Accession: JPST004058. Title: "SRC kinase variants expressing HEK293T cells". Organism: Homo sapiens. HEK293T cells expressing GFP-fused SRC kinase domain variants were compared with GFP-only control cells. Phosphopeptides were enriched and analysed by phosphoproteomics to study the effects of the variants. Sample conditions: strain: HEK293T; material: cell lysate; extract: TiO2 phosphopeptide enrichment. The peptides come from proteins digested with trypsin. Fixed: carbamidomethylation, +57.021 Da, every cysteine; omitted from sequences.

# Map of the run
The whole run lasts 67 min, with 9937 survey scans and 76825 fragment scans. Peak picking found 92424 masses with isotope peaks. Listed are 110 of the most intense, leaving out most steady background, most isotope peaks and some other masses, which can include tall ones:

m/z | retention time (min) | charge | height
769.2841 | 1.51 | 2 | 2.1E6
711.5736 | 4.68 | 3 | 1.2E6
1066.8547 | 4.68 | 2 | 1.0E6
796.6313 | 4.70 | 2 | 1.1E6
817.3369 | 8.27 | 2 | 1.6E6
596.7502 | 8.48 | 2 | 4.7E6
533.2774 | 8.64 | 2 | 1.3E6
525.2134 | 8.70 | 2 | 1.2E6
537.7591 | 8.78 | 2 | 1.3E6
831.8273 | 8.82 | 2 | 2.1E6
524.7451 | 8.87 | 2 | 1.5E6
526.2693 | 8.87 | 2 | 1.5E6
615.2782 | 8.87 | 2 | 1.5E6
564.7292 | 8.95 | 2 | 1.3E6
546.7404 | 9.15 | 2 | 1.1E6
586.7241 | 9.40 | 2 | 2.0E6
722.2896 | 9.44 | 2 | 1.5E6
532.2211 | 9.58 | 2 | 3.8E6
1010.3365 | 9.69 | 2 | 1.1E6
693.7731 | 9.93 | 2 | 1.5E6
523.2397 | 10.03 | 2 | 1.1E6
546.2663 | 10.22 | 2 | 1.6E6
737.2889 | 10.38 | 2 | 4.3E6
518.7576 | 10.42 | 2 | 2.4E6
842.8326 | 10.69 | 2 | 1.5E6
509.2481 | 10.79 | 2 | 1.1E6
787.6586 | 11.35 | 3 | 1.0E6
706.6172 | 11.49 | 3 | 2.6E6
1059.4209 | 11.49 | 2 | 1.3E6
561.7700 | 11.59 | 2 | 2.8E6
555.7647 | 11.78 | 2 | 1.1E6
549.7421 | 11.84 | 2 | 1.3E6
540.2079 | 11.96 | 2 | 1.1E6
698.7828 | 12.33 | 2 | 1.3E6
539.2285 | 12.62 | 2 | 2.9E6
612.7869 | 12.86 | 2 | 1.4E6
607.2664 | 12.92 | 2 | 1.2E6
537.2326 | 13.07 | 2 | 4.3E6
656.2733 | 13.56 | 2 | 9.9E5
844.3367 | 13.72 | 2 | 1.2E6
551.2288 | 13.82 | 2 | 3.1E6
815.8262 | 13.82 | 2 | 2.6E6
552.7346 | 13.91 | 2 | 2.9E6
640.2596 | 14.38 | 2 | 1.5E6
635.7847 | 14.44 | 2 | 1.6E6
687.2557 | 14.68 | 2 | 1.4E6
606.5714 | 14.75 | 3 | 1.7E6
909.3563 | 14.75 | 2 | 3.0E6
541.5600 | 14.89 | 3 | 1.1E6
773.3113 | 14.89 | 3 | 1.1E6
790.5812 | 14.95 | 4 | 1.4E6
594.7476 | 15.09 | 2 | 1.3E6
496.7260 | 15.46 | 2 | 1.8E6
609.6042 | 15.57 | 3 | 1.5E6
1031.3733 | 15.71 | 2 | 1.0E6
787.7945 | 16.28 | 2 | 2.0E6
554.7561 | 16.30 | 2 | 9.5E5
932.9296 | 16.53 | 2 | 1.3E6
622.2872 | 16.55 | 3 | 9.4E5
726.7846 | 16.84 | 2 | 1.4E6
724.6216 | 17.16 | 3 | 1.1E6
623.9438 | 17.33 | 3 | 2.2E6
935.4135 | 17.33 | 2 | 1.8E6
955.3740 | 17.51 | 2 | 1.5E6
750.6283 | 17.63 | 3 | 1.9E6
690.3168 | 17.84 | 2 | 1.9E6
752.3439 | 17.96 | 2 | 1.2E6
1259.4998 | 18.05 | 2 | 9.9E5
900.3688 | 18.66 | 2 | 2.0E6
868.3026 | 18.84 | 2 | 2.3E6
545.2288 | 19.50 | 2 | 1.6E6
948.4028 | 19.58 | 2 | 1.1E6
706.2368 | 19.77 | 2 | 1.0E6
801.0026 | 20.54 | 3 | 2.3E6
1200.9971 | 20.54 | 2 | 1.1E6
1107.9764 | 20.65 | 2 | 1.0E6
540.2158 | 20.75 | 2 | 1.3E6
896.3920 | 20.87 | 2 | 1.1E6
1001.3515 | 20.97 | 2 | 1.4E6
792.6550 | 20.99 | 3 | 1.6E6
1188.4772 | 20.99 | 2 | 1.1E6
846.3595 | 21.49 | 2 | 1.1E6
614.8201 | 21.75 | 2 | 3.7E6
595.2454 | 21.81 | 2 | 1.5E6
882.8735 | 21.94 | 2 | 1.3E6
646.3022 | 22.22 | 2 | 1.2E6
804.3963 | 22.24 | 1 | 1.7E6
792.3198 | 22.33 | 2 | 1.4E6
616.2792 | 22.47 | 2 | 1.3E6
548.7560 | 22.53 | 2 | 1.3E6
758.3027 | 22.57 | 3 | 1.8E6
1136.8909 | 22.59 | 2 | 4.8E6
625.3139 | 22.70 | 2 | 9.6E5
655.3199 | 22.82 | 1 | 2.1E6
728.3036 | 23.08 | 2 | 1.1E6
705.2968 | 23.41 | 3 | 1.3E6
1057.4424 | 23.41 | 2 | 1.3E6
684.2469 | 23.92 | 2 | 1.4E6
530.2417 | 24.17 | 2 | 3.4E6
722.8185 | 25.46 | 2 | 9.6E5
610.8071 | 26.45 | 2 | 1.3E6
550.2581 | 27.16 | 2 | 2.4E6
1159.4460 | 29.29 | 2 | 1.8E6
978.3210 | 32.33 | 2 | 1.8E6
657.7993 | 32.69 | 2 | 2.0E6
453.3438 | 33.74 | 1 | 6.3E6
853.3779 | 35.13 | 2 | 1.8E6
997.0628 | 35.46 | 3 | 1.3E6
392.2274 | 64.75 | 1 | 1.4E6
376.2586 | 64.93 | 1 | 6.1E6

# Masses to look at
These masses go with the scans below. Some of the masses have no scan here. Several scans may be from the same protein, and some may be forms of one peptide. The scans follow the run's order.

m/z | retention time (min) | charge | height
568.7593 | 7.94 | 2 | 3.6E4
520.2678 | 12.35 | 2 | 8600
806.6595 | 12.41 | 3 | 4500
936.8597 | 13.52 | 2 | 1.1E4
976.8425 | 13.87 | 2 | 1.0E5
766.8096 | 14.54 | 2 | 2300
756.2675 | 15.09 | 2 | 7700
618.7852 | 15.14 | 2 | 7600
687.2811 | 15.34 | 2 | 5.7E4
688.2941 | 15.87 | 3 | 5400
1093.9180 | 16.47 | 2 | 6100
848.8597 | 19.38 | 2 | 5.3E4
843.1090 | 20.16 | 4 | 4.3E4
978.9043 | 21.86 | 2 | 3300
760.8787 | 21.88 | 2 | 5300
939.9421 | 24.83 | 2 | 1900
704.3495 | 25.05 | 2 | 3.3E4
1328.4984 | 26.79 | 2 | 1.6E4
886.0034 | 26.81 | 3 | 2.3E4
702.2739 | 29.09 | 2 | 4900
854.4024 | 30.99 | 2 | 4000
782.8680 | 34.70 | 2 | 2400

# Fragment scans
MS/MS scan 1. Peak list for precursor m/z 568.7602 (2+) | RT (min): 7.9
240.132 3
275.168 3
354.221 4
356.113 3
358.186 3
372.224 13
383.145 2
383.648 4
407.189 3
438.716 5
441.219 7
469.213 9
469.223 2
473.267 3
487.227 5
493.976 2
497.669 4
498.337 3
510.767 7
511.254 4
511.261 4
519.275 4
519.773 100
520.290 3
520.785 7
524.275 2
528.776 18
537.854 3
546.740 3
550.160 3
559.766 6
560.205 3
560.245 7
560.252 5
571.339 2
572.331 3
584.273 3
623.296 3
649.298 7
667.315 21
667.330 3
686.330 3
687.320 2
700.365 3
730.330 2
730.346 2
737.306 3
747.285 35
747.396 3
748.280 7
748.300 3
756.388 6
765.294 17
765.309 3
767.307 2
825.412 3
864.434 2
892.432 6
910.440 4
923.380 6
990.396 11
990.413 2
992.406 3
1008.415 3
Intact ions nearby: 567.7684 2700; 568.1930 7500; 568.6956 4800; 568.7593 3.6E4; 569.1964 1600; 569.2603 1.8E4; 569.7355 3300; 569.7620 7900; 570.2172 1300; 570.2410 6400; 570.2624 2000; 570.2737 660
Shortlist:
1. RGSGEPT[+79.9663]PQK	0.60
2. RGS[+79.9663]GEPTPQK	0.40
Localization is not certain.
From: Pecanex-like protein 3 (PCNX3, Q9H6A9)
Explained peaks under the best match:
m/z 275.168: y2
m/z 358.186: b4
m/z 372.224: y3
m/z 383.145: b7++
m/z 469.213: b5-H2O
m/z 487.227: b5
m/z 519.773: precursor-H3PO4++
m/z 560.245: precursor-NH3++
m/z 584.273: b6
m/z 667.315: b7-H3PO4
m/z 747.285: b7-H2O
m/z 748.280: b7-NH3
m/z 765.294: b7
m/z 825.412: y8-H3PO4
m/z 892.432: b9-H3PO4
m/z 923.380: y8
m/z 990.396: b9

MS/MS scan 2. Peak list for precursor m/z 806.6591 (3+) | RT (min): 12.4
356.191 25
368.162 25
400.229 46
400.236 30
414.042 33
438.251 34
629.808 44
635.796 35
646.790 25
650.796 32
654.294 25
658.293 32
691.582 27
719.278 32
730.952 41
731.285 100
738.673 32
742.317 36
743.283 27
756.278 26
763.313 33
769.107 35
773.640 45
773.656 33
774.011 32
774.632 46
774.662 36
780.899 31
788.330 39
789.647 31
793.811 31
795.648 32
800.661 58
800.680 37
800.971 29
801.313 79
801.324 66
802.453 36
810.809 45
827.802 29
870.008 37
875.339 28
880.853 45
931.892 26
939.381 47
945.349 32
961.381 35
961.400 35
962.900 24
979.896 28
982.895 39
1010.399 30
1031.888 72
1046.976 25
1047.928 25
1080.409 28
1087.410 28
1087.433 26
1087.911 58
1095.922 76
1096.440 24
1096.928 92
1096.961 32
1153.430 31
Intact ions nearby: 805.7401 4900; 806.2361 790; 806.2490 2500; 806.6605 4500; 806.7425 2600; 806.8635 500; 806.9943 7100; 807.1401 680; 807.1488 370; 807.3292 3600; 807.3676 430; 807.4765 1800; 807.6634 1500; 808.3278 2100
Shortlist:
1. VQQSSESSTSS[+79.9663]PSQHEAT[+79.9663]PGAR	0.20
2. VQQSSESSTSSPS[+79.9663]QHEAT[+79.9663]PGAR	0.10
3. VQQSSESSTS[+79.9663]SPSQHEAT[+79.9663]PGAR	0.10
4. VQQSSES[+79.9663]STSSPSQHEAT[+79.9663]PGAR	0.05
Localization is not certain.
From: Zinc finger CCCH domain-containing protein 11A (ZC3H11A, O75152) (or a close relative), if the peptide is right
Explained peaks under the best match:
m/z 356.191: b3
m/z 400.229: y4
m/z 730.952: y20+++
m/z 731.285: y20+++ M+1
m/z 763.313: y7-H2O
m/z 773.640: y21+++
m/z 774.011: precursor-H3PO4+++
m/z 800.661: precursor-H2O+++
m/z 800.971: precursor-NH3+++
m/z 810.809: b15-NH3++
m/z 827.802: y15-H2O++
m/z 875.339: b16-NH3++
m/z 939.381: y18-H3PO4++
m/z 982.895: y19-H3PO4++
m/z 1031.888: y19++
m/z 1087.410: y20-NH3++
m/z 1087.911: y20-NH3++ M+1
m/z 1095.922: y20++

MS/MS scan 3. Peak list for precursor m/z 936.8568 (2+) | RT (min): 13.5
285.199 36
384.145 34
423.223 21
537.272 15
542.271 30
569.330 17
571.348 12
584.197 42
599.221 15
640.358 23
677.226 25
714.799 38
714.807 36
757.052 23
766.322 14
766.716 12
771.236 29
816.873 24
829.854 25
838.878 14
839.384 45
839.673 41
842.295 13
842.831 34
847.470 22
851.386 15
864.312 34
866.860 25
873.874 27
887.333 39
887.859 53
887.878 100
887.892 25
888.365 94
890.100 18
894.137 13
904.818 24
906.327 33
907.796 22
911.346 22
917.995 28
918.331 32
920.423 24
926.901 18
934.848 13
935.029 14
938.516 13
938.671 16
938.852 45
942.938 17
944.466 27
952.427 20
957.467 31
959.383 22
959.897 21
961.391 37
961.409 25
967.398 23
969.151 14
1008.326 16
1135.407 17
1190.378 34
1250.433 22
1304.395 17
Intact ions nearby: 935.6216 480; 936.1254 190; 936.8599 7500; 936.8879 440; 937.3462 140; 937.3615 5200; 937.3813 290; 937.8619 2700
Shortlist:
1. RKPSTS[+79.9663]DDSDS[+79.9663]NFEK	0.25
2. RKPSTS[+79.9663]DDS[+79.9663]DSNFEK	0.25
3. RKPS[+79.9663]TSDDS[+79.9663]DSNFEK	0.15
4. RKPS[+79.9663]TSDDSDS[+79.9663]NFEK	0.15
Localization is not certain.
From: DNA topoisomerase 2-alpha (TOP2A, P11388), if the peptide is right
Explained peaks under the best match:
m/z 285.199: b2
m/z 423.223: y3
m/z 537.272: y4
m/z 887.859: precursor-H3PO4++
m/z 888.365: precursor-H3PO4++ M+1
m/z 906.327: y7
m/z 967.398: b8

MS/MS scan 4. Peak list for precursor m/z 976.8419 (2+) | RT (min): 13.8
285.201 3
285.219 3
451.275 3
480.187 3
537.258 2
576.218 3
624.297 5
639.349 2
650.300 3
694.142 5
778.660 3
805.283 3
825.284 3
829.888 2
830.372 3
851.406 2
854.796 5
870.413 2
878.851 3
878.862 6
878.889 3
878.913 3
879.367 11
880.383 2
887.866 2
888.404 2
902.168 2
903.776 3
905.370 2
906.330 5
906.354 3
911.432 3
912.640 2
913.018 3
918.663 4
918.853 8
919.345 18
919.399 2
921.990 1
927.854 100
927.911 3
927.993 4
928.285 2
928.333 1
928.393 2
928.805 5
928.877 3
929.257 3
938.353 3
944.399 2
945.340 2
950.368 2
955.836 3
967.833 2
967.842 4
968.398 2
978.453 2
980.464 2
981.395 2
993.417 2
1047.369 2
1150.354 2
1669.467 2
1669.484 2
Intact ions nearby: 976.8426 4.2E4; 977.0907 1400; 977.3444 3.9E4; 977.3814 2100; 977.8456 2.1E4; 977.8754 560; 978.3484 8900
Shortlist:
1. RKPS[+79.9663]TS[+79.9663]DDS[+79.9663]DSNFEK	0.50
2. RKPST[+79.9663]S[+79.9663]DDS[+79.9663]DSNFEK	0.10
3. RKPS[+79.9663]TS[+79.9663]DDSDS[+79.9663]NFEK	0.05
Localization is not certain.
From: DNA topoisomerase 2-alpha (TOP2A, P11388), if the peptide is right
Explained peaks under the best match:
m/z 285.201: b2
m/z 451.275: b4-H3PO4
m/z 537.258: y4
m/z 624.297: y5
m/z 650.300: b5
m/z 854.796: b14-H3PO4++
m/z 903.776: b14++
m/z 906.330: y7
m/z 927.854: precursor-H3PO4++
m/z 967.833: precursor-H2O++
m/z 1047.369: b8

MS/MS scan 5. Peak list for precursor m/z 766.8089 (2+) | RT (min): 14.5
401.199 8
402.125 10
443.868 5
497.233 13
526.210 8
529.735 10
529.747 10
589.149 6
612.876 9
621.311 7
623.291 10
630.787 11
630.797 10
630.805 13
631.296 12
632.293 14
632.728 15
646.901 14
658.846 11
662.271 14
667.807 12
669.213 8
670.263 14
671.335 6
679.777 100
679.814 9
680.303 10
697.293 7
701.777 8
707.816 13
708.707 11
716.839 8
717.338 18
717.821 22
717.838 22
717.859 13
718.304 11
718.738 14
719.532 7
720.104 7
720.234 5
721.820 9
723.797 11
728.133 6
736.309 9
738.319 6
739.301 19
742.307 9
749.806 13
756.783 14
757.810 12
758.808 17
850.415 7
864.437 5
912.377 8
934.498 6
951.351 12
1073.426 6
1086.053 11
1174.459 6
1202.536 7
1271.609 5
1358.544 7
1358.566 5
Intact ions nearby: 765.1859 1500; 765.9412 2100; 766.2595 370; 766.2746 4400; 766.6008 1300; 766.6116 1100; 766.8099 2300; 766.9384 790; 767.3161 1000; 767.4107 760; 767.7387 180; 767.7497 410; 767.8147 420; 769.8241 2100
Shortlist:
1. SSPSTGS[+79.9663]LDSGNESK	0.50
2. SSPSTGSLDS[+79.9663]GNESK	0.20
3. SSPSTGSLDSGNES[+79.9663]K	0.15
Localization is not certain.
From: Arf-GAP with coiled-coil, ANK repeat and PH domain-containing protein 2 (ACAP2, Q15057)
Explained peaks under the best match:
m/z 630.787: y13-H3PO4++
m/z 679.777: y13++
m/z 717.821: precursor-H3PO4++
m/z 718.304: y7-H2O
m/z 736.309: y7
m/z 1174.459: y11
m/z 1358.544: y13

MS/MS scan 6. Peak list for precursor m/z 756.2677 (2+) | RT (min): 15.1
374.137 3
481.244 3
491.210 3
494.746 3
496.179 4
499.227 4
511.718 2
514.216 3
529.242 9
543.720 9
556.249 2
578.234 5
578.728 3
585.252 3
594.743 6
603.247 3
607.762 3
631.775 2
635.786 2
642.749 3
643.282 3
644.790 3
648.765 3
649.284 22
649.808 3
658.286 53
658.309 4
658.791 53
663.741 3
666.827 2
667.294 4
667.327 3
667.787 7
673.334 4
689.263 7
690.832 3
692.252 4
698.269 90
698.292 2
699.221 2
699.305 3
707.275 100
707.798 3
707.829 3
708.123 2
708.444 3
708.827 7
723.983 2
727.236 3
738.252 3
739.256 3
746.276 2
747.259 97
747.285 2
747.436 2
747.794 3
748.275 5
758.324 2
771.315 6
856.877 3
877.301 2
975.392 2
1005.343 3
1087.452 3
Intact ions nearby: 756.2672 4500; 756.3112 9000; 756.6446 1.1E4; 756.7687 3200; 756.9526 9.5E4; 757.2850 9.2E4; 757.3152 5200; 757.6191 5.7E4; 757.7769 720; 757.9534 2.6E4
Shortlist:
1. EES[+79.9663]WESGRS[+79.9663]ER	0.65
2. EES[+79.9663]WES[+79.9663]GRSER	0.25
Localization is not certain.
From: Putative RNA-binding protein Luc7-like 1 (LUC7L, Q9NQ29)
Explained peaks under the best match:
m/z 543.720: y8++
m/z 578.234: y9-H3PO4++
m/z 642.749: y10-H3PO4++
m/z 673.334: y6-H3PO4
m/z 707.275: precursor-H3PO4++
m/z 747.259: precursor-H2O++
m/z 771.315: y6

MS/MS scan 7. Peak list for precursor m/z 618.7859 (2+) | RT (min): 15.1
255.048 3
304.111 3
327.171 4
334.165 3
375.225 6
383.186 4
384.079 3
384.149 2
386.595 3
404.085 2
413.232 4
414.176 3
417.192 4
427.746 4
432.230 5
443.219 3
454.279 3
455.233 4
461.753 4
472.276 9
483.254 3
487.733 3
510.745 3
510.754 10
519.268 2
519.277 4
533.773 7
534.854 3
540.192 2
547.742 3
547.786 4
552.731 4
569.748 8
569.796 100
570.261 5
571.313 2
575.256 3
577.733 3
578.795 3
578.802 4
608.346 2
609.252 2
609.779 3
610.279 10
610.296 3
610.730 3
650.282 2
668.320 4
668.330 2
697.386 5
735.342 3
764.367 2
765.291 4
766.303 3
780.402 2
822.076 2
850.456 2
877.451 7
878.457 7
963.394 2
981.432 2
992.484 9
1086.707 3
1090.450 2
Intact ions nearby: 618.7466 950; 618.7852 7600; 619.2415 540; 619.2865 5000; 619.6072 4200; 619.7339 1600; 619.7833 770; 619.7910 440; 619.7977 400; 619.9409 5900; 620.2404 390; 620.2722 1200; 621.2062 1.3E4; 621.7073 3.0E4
Shortlist:
1. TDS[+79.9663]RPQPLDK	0.98
From: Histone-lysine N-methyltransferase, H3 lysine-36 specific (NSD1, Q96L73)
Explained peaks:
m/z 334.165: b6-H3PO4++
m/z 375.225: y3
m/z 384.079: b3
m/z 461.753: y8-H3PO4++
m/z 472.276: y4
m/z 510.745: y8++
m/z 519.268: y9-H3PO4++
m/z 569.796: precursor-H3PO4++
m/z 609.779: precursor-H2O++
m/z 697.386: y6
m/z 764.367: b7-H3PO4
m/z 765.291: b6
m/z 877.451: b8-H3PO4
m/z 878.457: b8-H3PO4 M+1
m/z 992.484: b9-H3PO4
m/z 1090.450: b9

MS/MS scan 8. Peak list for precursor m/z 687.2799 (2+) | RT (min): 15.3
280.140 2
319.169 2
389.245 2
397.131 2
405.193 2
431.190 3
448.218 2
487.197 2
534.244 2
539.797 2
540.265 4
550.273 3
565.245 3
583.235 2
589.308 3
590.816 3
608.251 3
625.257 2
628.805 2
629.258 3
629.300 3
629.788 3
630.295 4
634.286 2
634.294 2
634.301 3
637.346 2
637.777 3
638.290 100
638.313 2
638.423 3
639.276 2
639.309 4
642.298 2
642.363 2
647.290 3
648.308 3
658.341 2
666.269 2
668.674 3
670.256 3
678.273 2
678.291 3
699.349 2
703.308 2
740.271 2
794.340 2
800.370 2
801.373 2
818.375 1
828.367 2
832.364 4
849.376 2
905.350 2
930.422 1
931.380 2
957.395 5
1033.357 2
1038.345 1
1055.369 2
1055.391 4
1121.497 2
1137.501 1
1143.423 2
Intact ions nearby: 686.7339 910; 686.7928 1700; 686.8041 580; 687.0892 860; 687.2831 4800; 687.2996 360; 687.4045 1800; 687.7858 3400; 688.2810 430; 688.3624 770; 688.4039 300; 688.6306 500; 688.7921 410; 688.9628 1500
Shortlist:
1. ASREES[+79.9663]WESGR	0.95
From: Putative RNA-binding protein Luc7-like 1 (LUC7L, Q9NQ29)
Explained peaks:
m/z 319.169: y3
m/z 431.190: y4-NH3
m/z 448.218: y4
m/z 608.251: y9++
m/z 634.294: y5
m/z 638.290: precursor-H3PO4++
m/z 642.298: b6-H3PO4
m/z 678.273: precursor-H2O++
m/z 703.308: y6-H3PO4
m/z 740.271: b6
m/z 828.367: b7-H3PO4
m/z 832.364: y7-H3PO4
m/z 957.395: b8-H3PO4
m/z 1038.345: b8-NH3
m/z 1055.391: b8

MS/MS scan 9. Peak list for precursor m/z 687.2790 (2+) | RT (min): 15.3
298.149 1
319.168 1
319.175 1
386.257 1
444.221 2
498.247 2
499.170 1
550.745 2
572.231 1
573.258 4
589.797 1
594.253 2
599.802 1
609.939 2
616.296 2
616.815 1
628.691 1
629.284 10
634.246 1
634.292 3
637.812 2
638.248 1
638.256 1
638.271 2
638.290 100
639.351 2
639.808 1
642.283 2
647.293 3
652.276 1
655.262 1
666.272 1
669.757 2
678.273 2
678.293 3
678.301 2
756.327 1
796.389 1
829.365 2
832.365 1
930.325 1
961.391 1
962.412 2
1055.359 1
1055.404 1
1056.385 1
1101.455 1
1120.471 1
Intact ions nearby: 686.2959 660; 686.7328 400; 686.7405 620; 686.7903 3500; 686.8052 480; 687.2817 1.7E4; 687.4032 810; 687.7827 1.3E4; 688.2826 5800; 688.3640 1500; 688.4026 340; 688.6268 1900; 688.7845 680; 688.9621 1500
Same precursor as scan 8 and at about the same time. Shared peaks include that scan's b8, y3 and y5.
Shortlist:
1. ASREES[+79.9663]WESGR	0.98
From: Putative RNA-binding protein Luc7-like 1 (LUC7L, Q9NQ29)
Explained peaks:
m/z 298.149: b3-NH3
m/z 319.175: y3
m/z 444.221: b4
m/z 573.258: b5
m/z 616.296: y5-H2O
m/z 634.292: y5
m/z 638.290: precursor-H3PO4++
m/z 642.283: b6-H3PO4
m/z 678.273: precursor-H2O++
m/z 832.365: y7-H3PO4
m/z 930.325: y7
m/z 961.391: y8-H3PO4
m/z 1055.404: b8
m/z 1101.455: b10-H3PO4

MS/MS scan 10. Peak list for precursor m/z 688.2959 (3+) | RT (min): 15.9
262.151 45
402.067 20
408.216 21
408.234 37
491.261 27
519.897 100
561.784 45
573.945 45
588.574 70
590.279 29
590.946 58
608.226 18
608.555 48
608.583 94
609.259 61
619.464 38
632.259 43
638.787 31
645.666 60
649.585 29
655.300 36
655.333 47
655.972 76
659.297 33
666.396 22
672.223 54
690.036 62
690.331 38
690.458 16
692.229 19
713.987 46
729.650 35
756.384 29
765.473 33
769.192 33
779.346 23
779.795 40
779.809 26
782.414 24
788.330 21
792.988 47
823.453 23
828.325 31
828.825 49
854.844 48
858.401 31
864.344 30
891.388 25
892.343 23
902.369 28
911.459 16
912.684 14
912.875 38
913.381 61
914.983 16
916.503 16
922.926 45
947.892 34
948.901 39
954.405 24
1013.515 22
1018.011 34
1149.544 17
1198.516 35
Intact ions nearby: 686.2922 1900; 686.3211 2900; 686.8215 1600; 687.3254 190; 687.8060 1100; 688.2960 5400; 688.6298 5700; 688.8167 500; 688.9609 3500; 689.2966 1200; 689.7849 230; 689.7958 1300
Shortlist:
1. APAPAPPPS[+79.9663]GSTSCGDRDSR	0.30
2. APAPAPPPSGSTS[+79.9663]CGDRDSR	0.30
3. APAPAPPPSGS[+79.9663]TSCGDRDSR	0.20
4. APAPAPPPSGST[+79.9663]SCGDRDSR	0.10
Localization is not certain.
From: Splicing factor, arginine/serine-rich 19 (SCAF1, Q9H7N4)
Explained peaks under the best match:
m/z 262.151: y2
m/z 608.583: y17+++
m/z 779.346: y15-H3PO4++
m/z 779.795: y14++
m/z 828.325: y15++
m/z 828.825: y15++ M+1
m/z 854.844: y16-H2O++
m/z 947.892: y18++
m/z 1013.515: b12-H3PO4
m/z 1198.516: b13

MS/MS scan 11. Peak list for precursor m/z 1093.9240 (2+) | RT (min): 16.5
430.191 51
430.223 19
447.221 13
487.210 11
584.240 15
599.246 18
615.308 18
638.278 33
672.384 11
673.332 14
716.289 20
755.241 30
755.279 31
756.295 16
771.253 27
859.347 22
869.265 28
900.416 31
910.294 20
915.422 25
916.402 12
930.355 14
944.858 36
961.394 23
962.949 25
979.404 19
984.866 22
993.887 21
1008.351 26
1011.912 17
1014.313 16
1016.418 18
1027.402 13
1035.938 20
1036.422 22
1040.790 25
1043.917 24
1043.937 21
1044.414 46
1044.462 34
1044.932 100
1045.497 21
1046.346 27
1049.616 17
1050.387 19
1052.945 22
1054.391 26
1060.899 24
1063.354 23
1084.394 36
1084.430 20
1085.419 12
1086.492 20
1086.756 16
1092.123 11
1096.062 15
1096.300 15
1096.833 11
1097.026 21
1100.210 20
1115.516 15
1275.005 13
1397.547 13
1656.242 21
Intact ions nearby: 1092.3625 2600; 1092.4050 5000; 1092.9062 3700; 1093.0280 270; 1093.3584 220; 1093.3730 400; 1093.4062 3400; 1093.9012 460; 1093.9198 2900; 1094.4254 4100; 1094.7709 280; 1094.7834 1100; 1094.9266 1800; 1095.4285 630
Shortlist:
1. NSVEGDSTS[+79.9663]DAEGDAGPAGQDK	0.55
2. NSVEGDS[+79.9663]TSDAEGDAGPAGQDK	0.20
3. NSVEGDST[+79.9663]SDAEGDAGPAGQDK	0.15
Localization is not certain.
From: Isoform 2 of TRAF3-interacting protein 1 (TRAF3IP1, Q8TDR0-2)
Explained peaks under the best match:
m/z 430.191: b4
m/z 447.221: y4
m/z 487.210: b5
m/z 584.240: b6-H2O
m/z 615.308: y6
m/z 859.347: b9-H3PO4
m/z 915.422: y10
m/z 984.866: y20-NH3++
m/z 1044.462: y11
m/z 1044.932: precursor-H3PO4++
m/z 1085.419: precursor-NH3++
m/z 1115.516: y12
m/z 1397.547: y14

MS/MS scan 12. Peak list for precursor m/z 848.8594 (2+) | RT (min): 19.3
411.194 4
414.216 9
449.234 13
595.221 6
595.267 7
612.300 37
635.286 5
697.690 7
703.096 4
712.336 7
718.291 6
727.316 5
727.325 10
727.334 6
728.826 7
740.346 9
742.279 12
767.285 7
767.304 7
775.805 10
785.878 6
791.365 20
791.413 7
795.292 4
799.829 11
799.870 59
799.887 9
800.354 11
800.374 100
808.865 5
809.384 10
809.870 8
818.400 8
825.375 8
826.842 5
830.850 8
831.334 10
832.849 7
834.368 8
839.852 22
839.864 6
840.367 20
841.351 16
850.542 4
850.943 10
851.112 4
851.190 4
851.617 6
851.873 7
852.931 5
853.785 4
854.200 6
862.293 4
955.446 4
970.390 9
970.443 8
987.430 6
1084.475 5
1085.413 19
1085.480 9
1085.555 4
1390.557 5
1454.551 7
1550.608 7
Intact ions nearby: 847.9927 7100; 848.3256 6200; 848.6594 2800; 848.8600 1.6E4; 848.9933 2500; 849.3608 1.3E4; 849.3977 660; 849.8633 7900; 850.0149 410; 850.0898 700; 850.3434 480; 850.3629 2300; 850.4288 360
Shortlist:
1. SRS[+79.9663]TTELDDYSTNK	0.40
2. S[+79.9663]RSTTELDDYSTNK	0.40
3. SRST[+79.9663]TELDDYSTNK	0.10
4. SRSTT[+79.9663]ELDDYSTNK	0.05
Localization is not certain.
From: LIM domain only protein 7 (LMO7, Q8WWI1)
Explained peaks under the best match:
m/z 414.216: b4-H3PO4
m/z 449.234: y4
m/z 595.221: b5-H2O
m/z 595.267: y5-NH3
m/z 612.300: y5
m/z 635.286: y11-NH3++
m/z 718.291: y12-H2O++
m/z 727.325: y6
m/z 742.279: b6
m/z 767.285: b13-NH3++
m/z 775.805: b13++
m/z 799.870: precursor-H3PO4++
m/z 800.374: precursor-H3PO4++ M+1
m/z 839.852: precursor-H2O++
m/z 955.446: y8
m/z 970.390: b8
m/z 987.430: b9-H3PO4
m/z 1084.475: y9
m/z 1085.413: b9
m/z 1550.608: b13

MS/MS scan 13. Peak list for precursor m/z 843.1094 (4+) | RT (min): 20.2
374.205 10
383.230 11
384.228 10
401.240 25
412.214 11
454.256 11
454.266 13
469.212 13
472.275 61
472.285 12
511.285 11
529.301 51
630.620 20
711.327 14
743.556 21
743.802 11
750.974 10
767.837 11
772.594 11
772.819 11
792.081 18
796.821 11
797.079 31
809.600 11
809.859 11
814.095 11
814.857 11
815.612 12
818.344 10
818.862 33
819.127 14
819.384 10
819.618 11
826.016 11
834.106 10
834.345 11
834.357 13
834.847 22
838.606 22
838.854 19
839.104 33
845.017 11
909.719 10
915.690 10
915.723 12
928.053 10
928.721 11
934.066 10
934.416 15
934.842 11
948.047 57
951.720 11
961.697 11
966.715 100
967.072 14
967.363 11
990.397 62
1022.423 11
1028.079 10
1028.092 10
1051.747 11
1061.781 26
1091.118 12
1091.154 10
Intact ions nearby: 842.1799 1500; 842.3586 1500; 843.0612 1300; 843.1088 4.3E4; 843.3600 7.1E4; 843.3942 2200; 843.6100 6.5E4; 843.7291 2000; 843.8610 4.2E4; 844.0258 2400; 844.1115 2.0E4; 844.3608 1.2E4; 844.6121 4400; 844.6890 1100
Shortlist:
1. VSTLAGPSSDDENEEES[+79.9663]KPEKEDEPQEDAK	0.25
2. VSTLAGPSS[+79.9663]DDENEEESKPEKEDEPQEDAK	0.20
3. VSTLAGPS[+79.9663]SDDENEEESKPEKEDEPQEDAK	0.10
Localization is not certain.
From: E3 ubiquitin-protein ligase HECTD1 (HECTD1, Q9ULT8), if the peptide is right
Explained peaks under the best match:
m/z 383.230: b4-H2O
m/z 401.240: b4
m/z 454.266: b5-H2O
m/z 472.275: b5
m/z 511.285: b6-H2O
m/z 529.301: b6
m/z 818.344: y29++++
m/z 838.606: precursor-H2O++++
m/z 838.854: precursor-NH3++++
m/z 839.104: precursor-NH3++++ M+1
m/z 966.715: y25+++
m/z 990.397: y26+++
m/z 1028.092: y27+++
m/z 1061.781: y28+++

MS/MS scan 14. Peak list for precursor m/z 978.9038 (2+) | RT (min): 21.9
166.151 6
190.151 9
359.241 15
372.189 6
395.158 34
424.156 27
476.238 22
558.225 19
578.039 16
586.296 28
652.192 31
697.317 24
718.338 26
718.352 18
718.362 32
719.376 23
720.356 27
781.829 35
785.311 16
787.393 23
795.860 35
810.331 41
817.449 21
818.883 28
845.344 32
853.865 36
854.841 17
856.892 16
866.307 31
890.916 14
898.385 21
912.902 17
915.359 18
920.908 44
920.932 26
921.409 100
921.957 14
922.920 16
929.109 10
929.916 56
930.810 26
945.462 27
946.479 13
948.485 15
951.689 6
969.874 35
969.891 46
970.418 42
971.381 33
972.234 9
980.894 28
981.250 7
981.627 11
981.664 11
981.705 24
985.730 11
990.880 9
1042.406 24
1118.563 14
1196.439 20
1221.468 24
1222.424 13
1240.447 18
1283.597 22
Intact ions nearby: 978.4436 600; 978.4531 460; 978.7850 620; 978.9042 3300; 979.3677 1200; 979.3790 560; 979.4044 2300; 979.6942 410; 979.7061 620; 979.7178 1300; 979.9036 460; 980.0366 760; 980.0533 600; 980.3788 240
Shortlist:
1. YSSGYSS[+79.9663]AEQVNQDVSR	0.55
2. YSSGYS[+79.9663]SAEQVNQDVSR	0.40
Localization is not certain.
From: Protein FAM219B (FAM219B, Q5XKK7)
Explained peaks under the best match:
m/z 395.158: b4
m/z 476.238: y4
m/z 558.225: b5
m/z 586.296: y5-H2O
m/z 718.352: y6
m/z 781.829: y13++
m/z 785.311: b8-H3PO4
m/z 810.331: y14++
m/z 845.344: y15-NH3++
m/z 853.865: y15++
m/z 929.916: precursor-H3PO4++
m/z 945.462: y8
m/z 969.891: precursor-H2O++
m/z 1042.406: b10-H3PO4
m/z 1221.468: b11-H2O
m/z 1222.424: b11-NH3

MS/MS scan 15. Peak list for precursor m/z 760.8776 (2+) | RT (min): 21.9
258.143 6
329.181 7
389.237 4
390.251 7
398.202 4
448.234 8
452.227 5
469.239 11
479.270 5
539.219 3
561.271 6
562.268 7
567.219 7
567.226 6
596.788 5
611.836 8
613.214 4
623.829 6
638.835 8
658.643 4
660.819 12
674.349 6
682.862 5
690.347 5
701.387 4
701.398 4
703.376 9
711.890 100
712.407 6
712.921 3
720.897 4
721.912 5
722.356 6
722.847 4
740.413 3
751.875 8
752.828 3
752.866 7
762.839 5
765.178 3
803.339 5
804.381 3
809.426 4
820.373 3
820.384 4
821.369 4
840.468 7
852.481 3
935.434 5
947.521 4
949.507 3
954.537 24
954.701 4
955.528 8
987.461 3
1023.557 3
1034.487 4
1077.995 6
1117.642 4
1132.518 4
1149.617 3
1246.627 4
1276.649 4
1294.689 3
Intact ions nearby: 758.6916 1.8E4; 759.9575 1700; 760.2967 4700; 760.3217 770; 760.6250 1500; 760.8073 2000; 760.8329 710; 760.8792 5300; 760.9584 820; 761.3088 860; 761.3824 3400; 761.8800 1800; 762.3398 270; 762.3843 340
Shortlist:
1. SIGAAS[+79.9663]PRPQSLEK	0.99
From: Histone-lysine N-methyltransferase, H3 lysine-36 specific (NSD1, Q96L73)
Explained peaks:
m/z 258.143: b3
m/z 329.181: b4
m/z 389.237: y3
m/z 469.239: b6-H3PO4
m/z 479.270: PRPQ internal
m/z 539.219: a6
m/z 561.271: y9++
m/z 567.219: b6
m/z 596.788: y10++
m/z 611.836: y12-H3PO4++
m/z 638.835: b13-H3PO4++
m/z 660.819: y12++
m/z 701.387: y6
m/z 711.890: precursor-H3PO4++
m/z 751.875: precursor-H2O++
m/z 803.339: b8-NH3
m/z 820.373: b8
m/z 840.468: y7-NH3
m/z 947.521: b10-H3PO4
m/z 954.537: y8
m/z 1023.557: y9-H3PO4
m/z 1132.518: b11
m/z 1276.649: b13-H3PO4

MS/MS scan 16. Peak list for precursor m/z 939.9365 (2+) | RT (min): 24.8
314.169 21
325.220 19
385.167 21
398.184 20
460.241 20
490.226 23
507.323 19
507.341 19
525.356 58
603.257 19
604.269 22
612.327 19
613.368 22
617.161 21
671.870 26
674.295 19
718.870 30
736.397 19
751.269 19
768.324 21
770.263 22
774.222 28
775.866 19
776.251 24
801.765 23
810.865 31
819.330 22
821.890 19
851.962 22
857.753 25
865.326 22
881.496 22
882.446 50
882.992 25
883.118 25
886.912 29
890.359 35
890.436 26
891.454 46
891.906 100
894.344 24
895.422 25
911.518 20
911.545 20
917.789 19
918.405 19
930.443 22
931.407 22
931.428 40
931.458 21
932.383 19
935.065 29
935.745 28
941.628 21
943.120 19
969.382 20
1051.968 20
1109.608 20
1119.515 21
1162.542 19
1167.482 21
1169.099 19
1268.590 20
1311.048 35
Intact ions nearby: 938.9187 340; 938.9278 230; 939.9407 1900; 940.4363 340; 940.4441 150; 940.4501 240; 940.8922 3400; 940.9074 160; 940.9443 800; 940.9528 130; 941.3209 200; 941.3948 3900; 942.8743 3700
Shortlist:
1. KPVTVSPTTPTS[+79.9663]PTEGEA	0.35
From: Cytoplasmic dynein 1 light intermediate chain 1 (DYNC1LI1, Q9Y6G9), if the peptide is right
Explained peaks:
m/z 325.220: b3
m/z 507.323: b5-H2O
m/z 603.257: y6
m/z 770.263: y7
m/z 821.890: b16-H2O++
m/z 886.912: b17-NH3++
m/z 895.422: b17++
m/z 911.518: b9
m/z 931.428: precursor-NH3++
m/z 1109.608: b11

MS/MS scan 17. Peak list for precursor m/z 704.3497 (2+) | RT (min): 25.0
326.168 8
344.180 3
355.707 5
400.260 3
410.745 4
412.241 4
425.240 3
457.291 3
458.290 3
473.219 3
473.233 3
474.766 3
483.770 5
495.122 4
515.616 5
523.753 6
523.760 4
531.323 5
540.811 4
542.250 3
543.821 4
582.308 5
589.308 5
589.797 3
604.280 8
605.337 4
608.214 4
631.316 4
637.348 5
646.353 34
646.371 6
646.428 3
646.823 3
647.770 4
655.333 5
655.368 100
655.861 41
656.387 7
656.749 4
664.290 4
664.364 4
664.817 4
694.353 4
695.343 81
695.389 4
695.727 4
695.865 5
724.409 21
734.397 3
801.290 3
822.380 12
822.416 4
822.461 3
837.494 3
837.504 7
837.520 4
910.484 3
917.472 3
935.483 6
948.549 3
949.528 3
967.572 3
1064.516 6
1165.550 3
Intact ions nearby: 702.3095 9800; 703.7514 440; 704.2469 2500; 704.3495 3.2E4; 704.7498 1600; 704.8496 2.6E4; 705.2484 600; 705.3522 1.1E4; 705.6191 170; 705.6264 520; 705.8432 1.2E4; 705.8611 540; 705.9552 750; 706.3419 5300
Shortlist:
1. ETIELS[+79.9663]PTGRPK	0.90
2. ETIELSPT[+79.9663]GRPK	0.10
Localization is not certain.
From: Lymphoid-specific helicase (HELLS, Q9NRZ9)
Explained peaks under the best match:
m/z 326.168: b3-H2O
m/z 344.180: b3
m/z 400.260: y3
m/z 457.291: y4
m/z 473.219: b4
m/z 483.770: y9-H3PO4++
m/z 523.753: y9-H2O++
m/z 582.308: b11-H3PO4++
m/z 589.308: y10++
m/z 631.316: y11-NH3++
m/z 655.333: b6-H3PO4
m/z 655.368: precursor-H3PO4++
m/z 695.343: precursor-H2O++
m/z 724.409: y7-H3PO4
m/z 822.380: y7
m/z 837.494: y8-H3PO4
m/z 917.472: y8-H2O
m/z 935.483: y8
m/z 1064.516: y9

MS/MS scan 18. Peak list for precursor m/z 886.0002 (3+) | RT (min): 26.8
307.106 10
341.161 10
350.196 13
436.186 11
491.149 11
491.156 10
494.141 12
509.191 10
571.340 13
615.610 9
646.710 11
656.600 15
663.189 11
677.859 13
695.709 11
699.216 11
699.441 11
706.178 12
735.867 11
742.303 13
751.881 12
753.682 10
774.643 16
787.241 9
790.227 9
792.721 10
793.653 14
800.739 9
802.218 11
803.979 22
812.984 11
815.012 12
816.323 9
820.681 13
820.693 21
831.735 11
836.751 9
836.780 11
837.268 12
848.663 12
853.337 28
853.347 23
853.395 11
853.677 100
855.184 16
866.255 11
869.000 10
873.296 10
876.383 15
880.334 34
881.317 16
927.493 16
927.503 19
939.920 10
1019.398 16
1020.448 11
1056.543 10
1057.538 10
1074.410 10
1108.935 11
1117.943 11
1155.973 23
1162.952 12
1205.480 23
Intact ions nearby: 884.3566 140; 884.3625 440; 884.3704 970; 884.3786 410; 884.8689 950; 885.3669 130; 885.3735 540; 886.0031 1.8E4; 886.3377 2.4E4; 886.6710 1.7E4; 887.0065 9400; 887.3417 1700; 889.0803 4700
Shortlist:
1. CSSSSGGGS[+79.9663]S[+79.9663]GDEDGLELDGAPGGGKR	0.30
2. CSSSS[+79.9663]GGGS[+79.9663]SGDEDGLELDGAPGGGKR	0.15
3. CSSSS[+79.9663]GGGSS[+79.9663]GDEDGLELDGAPGGGKR	0.15
4. CSSS[+79.9663]SGGGS[+79.9663]SGDEDGLELDGAPGGGKR	0.05
Localization is not certain.
From: Protein RCC2 (RCC2, Q9P258), if the peptide is right
Explained peaks under the best match:
m/z 307.106: a3
m/z 350.196: y8++
m/z 491.156: b5-H2O
m/z 571.340: y6
m/z 735.867: y15++
m/z 774.643: y24+++
m/z 853.337: precursor-H3PO4+++
m/z 880.334: precursor-NH3+++
m/z 927.503: y10
m/z 1056.543: y11
m/z 1057.538: y11 M+1
m/z 1074.410: y22++
m/z 1108.935: y23-H2O++
m/z 1117.943: y23++
m/z 1155.973: y25-H3PO4++

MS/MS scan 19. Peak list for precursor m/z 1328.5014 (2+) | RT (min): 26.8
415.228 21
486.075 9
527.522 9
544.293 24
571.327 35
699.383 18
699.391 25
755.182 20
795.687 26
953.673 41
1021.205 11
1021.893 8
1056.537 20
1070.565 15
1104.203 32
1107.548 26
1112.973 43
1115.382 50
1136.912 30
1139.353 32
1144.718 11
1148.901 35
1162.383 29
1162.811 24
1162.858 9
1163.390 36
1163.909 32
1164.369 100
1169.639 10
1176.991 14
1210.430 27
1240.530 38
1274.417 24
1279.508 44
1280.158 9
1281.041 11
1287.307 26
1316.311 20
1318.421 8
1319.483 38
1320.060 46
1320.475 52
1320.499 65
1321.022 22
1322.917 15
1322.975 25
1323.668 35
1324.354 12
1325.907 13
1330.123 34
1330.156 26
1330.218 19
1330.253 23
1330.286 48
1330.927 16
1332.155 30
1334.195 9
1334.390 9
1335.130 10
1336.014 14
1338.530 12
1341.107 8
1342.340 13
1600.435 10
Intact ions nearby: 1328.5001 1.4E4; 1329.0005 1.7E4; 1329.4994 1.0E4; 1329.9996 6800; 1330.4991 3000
Shortlist:
1. CSSS[+79.9663]S[+79.9663]GGGSSGDEDGLELDGAPGGGKR	0.05
2. CSS[+79.9663]S[+79.9663]SGGGSSGDEDGLELDGAPGGGKR	0.05
3. CS[+79.9663]S[+79.9663]SSGGGSSGDEDGLELDGAPGGGKR	0.05
4. CS[+79.9663]SSS[+79.9663]GGGSSGDEDGLELDGAPGGGKR	0.05
Localization is not certain.
From: Protein RCC2 (RCC2, Q9P258), if the peptide is right
Explained peaks under the best match:
m/z 571.327: y6
m/z 699.391: y8
m/z 1056.537: y11
m/z 1169.639: y12
m/z 1279.508: precursor-H3PO4++
m/z 1319.483: precursor-H2O++
m/z 1323.668: y14-H2O
m/z 1600.435: b16

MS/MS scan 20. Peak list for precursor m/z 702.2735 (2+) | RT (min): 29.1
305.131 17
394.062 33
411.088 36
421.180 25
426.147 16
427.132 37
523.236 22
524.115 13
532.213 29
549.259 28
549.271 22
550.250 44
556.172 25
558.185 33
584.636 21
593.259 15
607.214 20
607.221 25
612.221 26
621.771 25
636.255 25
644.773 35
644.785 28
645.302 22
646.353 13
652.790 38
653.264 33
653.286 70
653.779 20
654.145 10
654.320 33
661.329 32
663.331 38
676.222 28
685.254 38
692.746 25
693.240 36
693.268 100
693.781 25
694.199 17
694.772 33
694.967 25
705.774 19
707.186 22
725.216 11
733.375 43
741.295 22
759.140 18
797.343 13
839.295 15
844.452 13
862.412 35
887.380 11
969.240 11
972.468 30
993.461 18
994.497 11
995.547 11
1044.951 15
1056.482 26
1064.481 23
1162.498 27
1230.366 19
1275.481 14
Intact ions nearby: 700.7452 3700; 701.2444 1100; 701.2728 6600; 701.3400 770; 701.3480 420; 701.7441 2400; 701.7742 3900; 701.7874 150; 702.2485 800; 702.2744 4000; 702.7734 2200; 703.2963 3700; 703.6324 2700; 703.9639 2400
Shortlist:
1. QDS[+79.9663]MEALQMDR	0.99
From: Isoform 2 of TRAF3-interacting protein 1 (TRAF3IP1, Q8TDR0-2) (or a close relative)
Explained peaks:
m/z 394.062: b3-NH3
m/z 411.088: b3
m/z 421.180: y3
m/z 524.115: b4-H2O
m/z 532.213: y4-NH3
m/z 645.302: y5-NH3
m/z 653.286: precursor-H3PO4++
m/z 654.145: b5-NH3
m/z 693.268: precursor-H2O++
m/z 733.375: y6
m/z 862.412: y7
m/z 993.461: y8
m/z 1275.481: y10

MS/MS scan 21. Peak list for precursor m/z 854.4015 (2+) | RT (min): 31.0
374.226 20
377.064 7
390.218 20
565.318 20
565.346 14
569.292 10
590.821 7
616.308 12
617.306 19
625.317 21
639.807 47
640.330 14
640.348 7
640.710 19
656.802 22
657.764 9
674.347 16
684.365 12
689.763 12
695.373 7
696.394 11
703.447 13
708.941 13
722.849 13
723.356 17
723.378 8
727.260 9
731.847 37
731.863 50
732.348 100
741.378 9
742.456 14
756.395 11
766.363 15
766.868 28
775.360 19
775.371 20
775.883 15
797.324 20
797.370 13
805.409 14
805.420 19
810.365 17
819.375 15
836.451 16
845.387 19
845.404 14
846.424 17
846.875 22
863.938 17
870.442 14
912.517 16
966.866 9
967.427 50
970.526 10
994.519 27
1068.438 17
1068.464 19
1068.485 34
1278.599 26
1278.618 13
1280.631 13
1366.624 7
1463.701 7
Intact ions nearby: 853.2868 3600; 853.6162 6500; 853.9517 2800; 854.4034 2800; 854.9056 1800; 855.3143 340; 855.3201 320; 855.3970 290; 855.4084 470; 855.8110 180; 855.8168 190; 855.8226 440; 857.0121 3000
Shortlist:
1. ASSPSPLTIGT[+79.9663]PESQR	0.90
From: mRNA-decapping enzyme 1A (DCP1A, Q9NPI6)
Explained peaks:
m/z 590.821: y11-H3PO4++
m/z 616.308: y5
m/z 639.807: y11++
m/z 640.330: b7
m/z 722.849: y13-H2O++
m/z 723.356: y13-H2O++ M+1
m/z 723.378: b8-H2O
m/z 731.847: y13++
m/z 741.378: b8
m/z 766.363: y14-H2O++
m/z 766.868: y14-NH3++
m/z 775.371: y14++
m/z 797.324: y6
m/z 805.409: precursor-H3PO4++
m/z 810.365: y15-NH3++
m/z 836.451: b9-H2O
m/z 845.404: precursor-H2O++
m/z 967.427: y8
m/z 994.519: b11-H3PO4
m/z 1068.464: y9
m/z 1278.618: y11

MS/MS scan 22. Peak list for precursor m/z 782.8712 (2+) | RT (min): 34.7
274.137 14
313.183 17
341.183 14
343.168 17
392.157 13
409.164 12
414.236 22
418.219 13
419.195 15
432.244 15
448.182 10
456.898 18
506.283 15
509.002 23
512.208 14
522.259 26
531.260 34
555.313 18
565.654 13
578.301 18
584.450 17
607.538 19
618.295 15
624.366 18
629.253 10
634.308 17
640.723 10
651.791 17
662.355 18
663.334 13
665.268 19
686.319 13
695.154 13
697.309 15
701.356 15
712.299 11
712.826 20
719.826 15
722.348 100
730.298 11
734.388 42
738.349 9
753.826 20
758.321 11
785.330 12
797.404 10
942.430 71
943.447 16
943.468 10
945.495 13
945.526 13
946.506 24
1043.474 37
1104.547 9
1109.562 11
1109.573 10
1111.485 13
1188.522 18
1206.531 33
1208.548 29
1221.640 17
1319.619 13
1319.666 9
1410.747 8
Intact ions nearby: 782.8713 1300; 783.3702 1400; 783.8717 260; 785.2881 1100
Shortlist:
1. GSTIYTGYPLS[+79.9663]PTK	0.65
2. GSTIYTGYPLSPT[+79.9663]K	0.25
Localization is not certain.
From: Homeodomain-interacting protein kinase 1 (HIPK1, Q86Z02)
Explained peaks under the best match:
m/z 341.183: b4-H2O
m/z 414.236: y4-H3PO4
m/z 512.208: y4
m/z 522.259: b5
m/z 624.366: y6-H3PO4
m/z 651.791: y11-NH3++
m/z 722.348: y6
m/z 942.430: y8
m/z 945.495: y9-H3PO4
m/z 1043.474: y9
m/z 1188.522: y10-H2O
m/z 1206.531: y10
m/z 1221.640: y11-H3PO4
m/z 1319.619: y11

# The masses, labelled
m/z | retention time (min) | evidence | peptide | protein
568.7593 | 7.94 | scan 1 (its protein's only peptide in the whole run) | RGSGEPT[+79.9663]PQK (site uncertain) | PCNX3 (rests on one peptide)
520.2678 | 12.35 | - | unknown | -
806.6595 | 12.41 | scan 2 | VQQSSESSTSS[+79.9663]PSQHEAT[+79.9663]PGAR (only a guess) | ZC3H11A (or a close relative), if the peptide is right
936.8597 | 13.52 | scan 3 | RKPSTS[+79.9663]DDSDS[+79.9663]NFEK (only a guess) | TOP2A, if the peptide is right
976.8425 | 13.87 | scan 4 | RKPS[+79.9663]TS[+79.9663]DDS[+79.9663]DSNFEK (uncertain) | TOP2A, if the peptide is right
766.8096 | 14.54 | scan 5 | SSPSTGS[+79.9663]LDSGNESK (site uncertain) | ACAP2
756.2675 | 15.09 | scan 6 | EES[+79.9663]WESGRS[+79.9663]ER (site uncertain) | LUC7L
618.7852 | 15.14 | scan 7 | TDS[+79.9663]RPQPLDK | NSD1
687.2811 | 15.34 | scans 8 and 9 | ASREES[+79.9663]WESGR | LUC7L
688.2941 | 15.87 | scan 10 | APAPAPPPS[+79.9663]GSTSCGDRDSR (site uncertain) | SCAF1
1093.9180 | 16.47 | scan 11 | NSVEGDSTS[+79.9663]DAEGDAGPAGQDK (site uncertain) | TRAF3IP1
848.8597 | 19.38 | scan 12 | SRS[+79.9663]TTELDDYSTNK (site uncertain) | LMO7
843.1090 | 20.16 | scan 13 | VSTLAGPSSDDENEEES[+79.9663]KPEKEDEPQEDAK (only a guess) | HECTD1, if the peptide is right
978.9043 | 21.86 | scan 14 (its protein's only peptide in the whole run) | YSSGYSS[+79.9663]AEQVNQDVSR (site uncertain) | FAM219B (rests on one peptide)
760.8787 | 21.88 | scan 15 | SIGAAS[+79.9663]PRPQSLEK | NSD1
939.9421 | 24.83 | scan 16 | KPVTVSPTTPTS[+79.9663]PTEGEA (only a guess) | DYNC1LI1, if the peptide is right
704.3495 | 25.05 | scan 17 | ETIELS[+79.9663]PTGRPK (site uncertain) | HELLS
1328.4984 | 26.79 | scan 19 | CSSS[+79.9663]S[+79.9663]GGGSSGDEDGLELDGAPGGGKR (only a guess) | RCC2, if the peptide is right
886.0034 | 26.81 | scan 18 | CSSSSGGGS[+79.9663]S[+79.9663]GDEDGLELDGAPGGGKR (only a guess) | RCC2, if the peptide is right
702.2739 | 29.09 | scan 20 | QDS[+79.9663]MEALQMDR | TRAF3IP1 (or a close relative)
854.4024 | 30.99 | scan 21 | ASSPSPLTIGT[+79.9663]PESQR | DCP1A
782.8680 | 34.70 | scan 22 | GSTIYTGYPLS[+79.9663]PTK (site uncertain) | HIPK1

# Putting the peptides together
- Scans 6, 8 and 9: 2 peptides of Putative RNA-binding protein Luc7-like 1 (LUC7L, Q9NQ29). These scans cover residues 331-344 of its 371 residues.
- Scans 7 and 15: 2 peptides of Histone-lysine N-methyltransferase, H3 lysine-36 specific (NSD1, Q96L73). These scans cover residues 2286-2295 and 2364-2377 of its 2696 residues.
- Scans 11 and 20: 2 peptides of Isoform 2 of TRAF3-interacting protein 1 (TRAF3IP1, Q8TDR0-2). These scans cover residues 351-372 and 408-418 of its 625 residues. 1 of the peptides could also come from a close relative.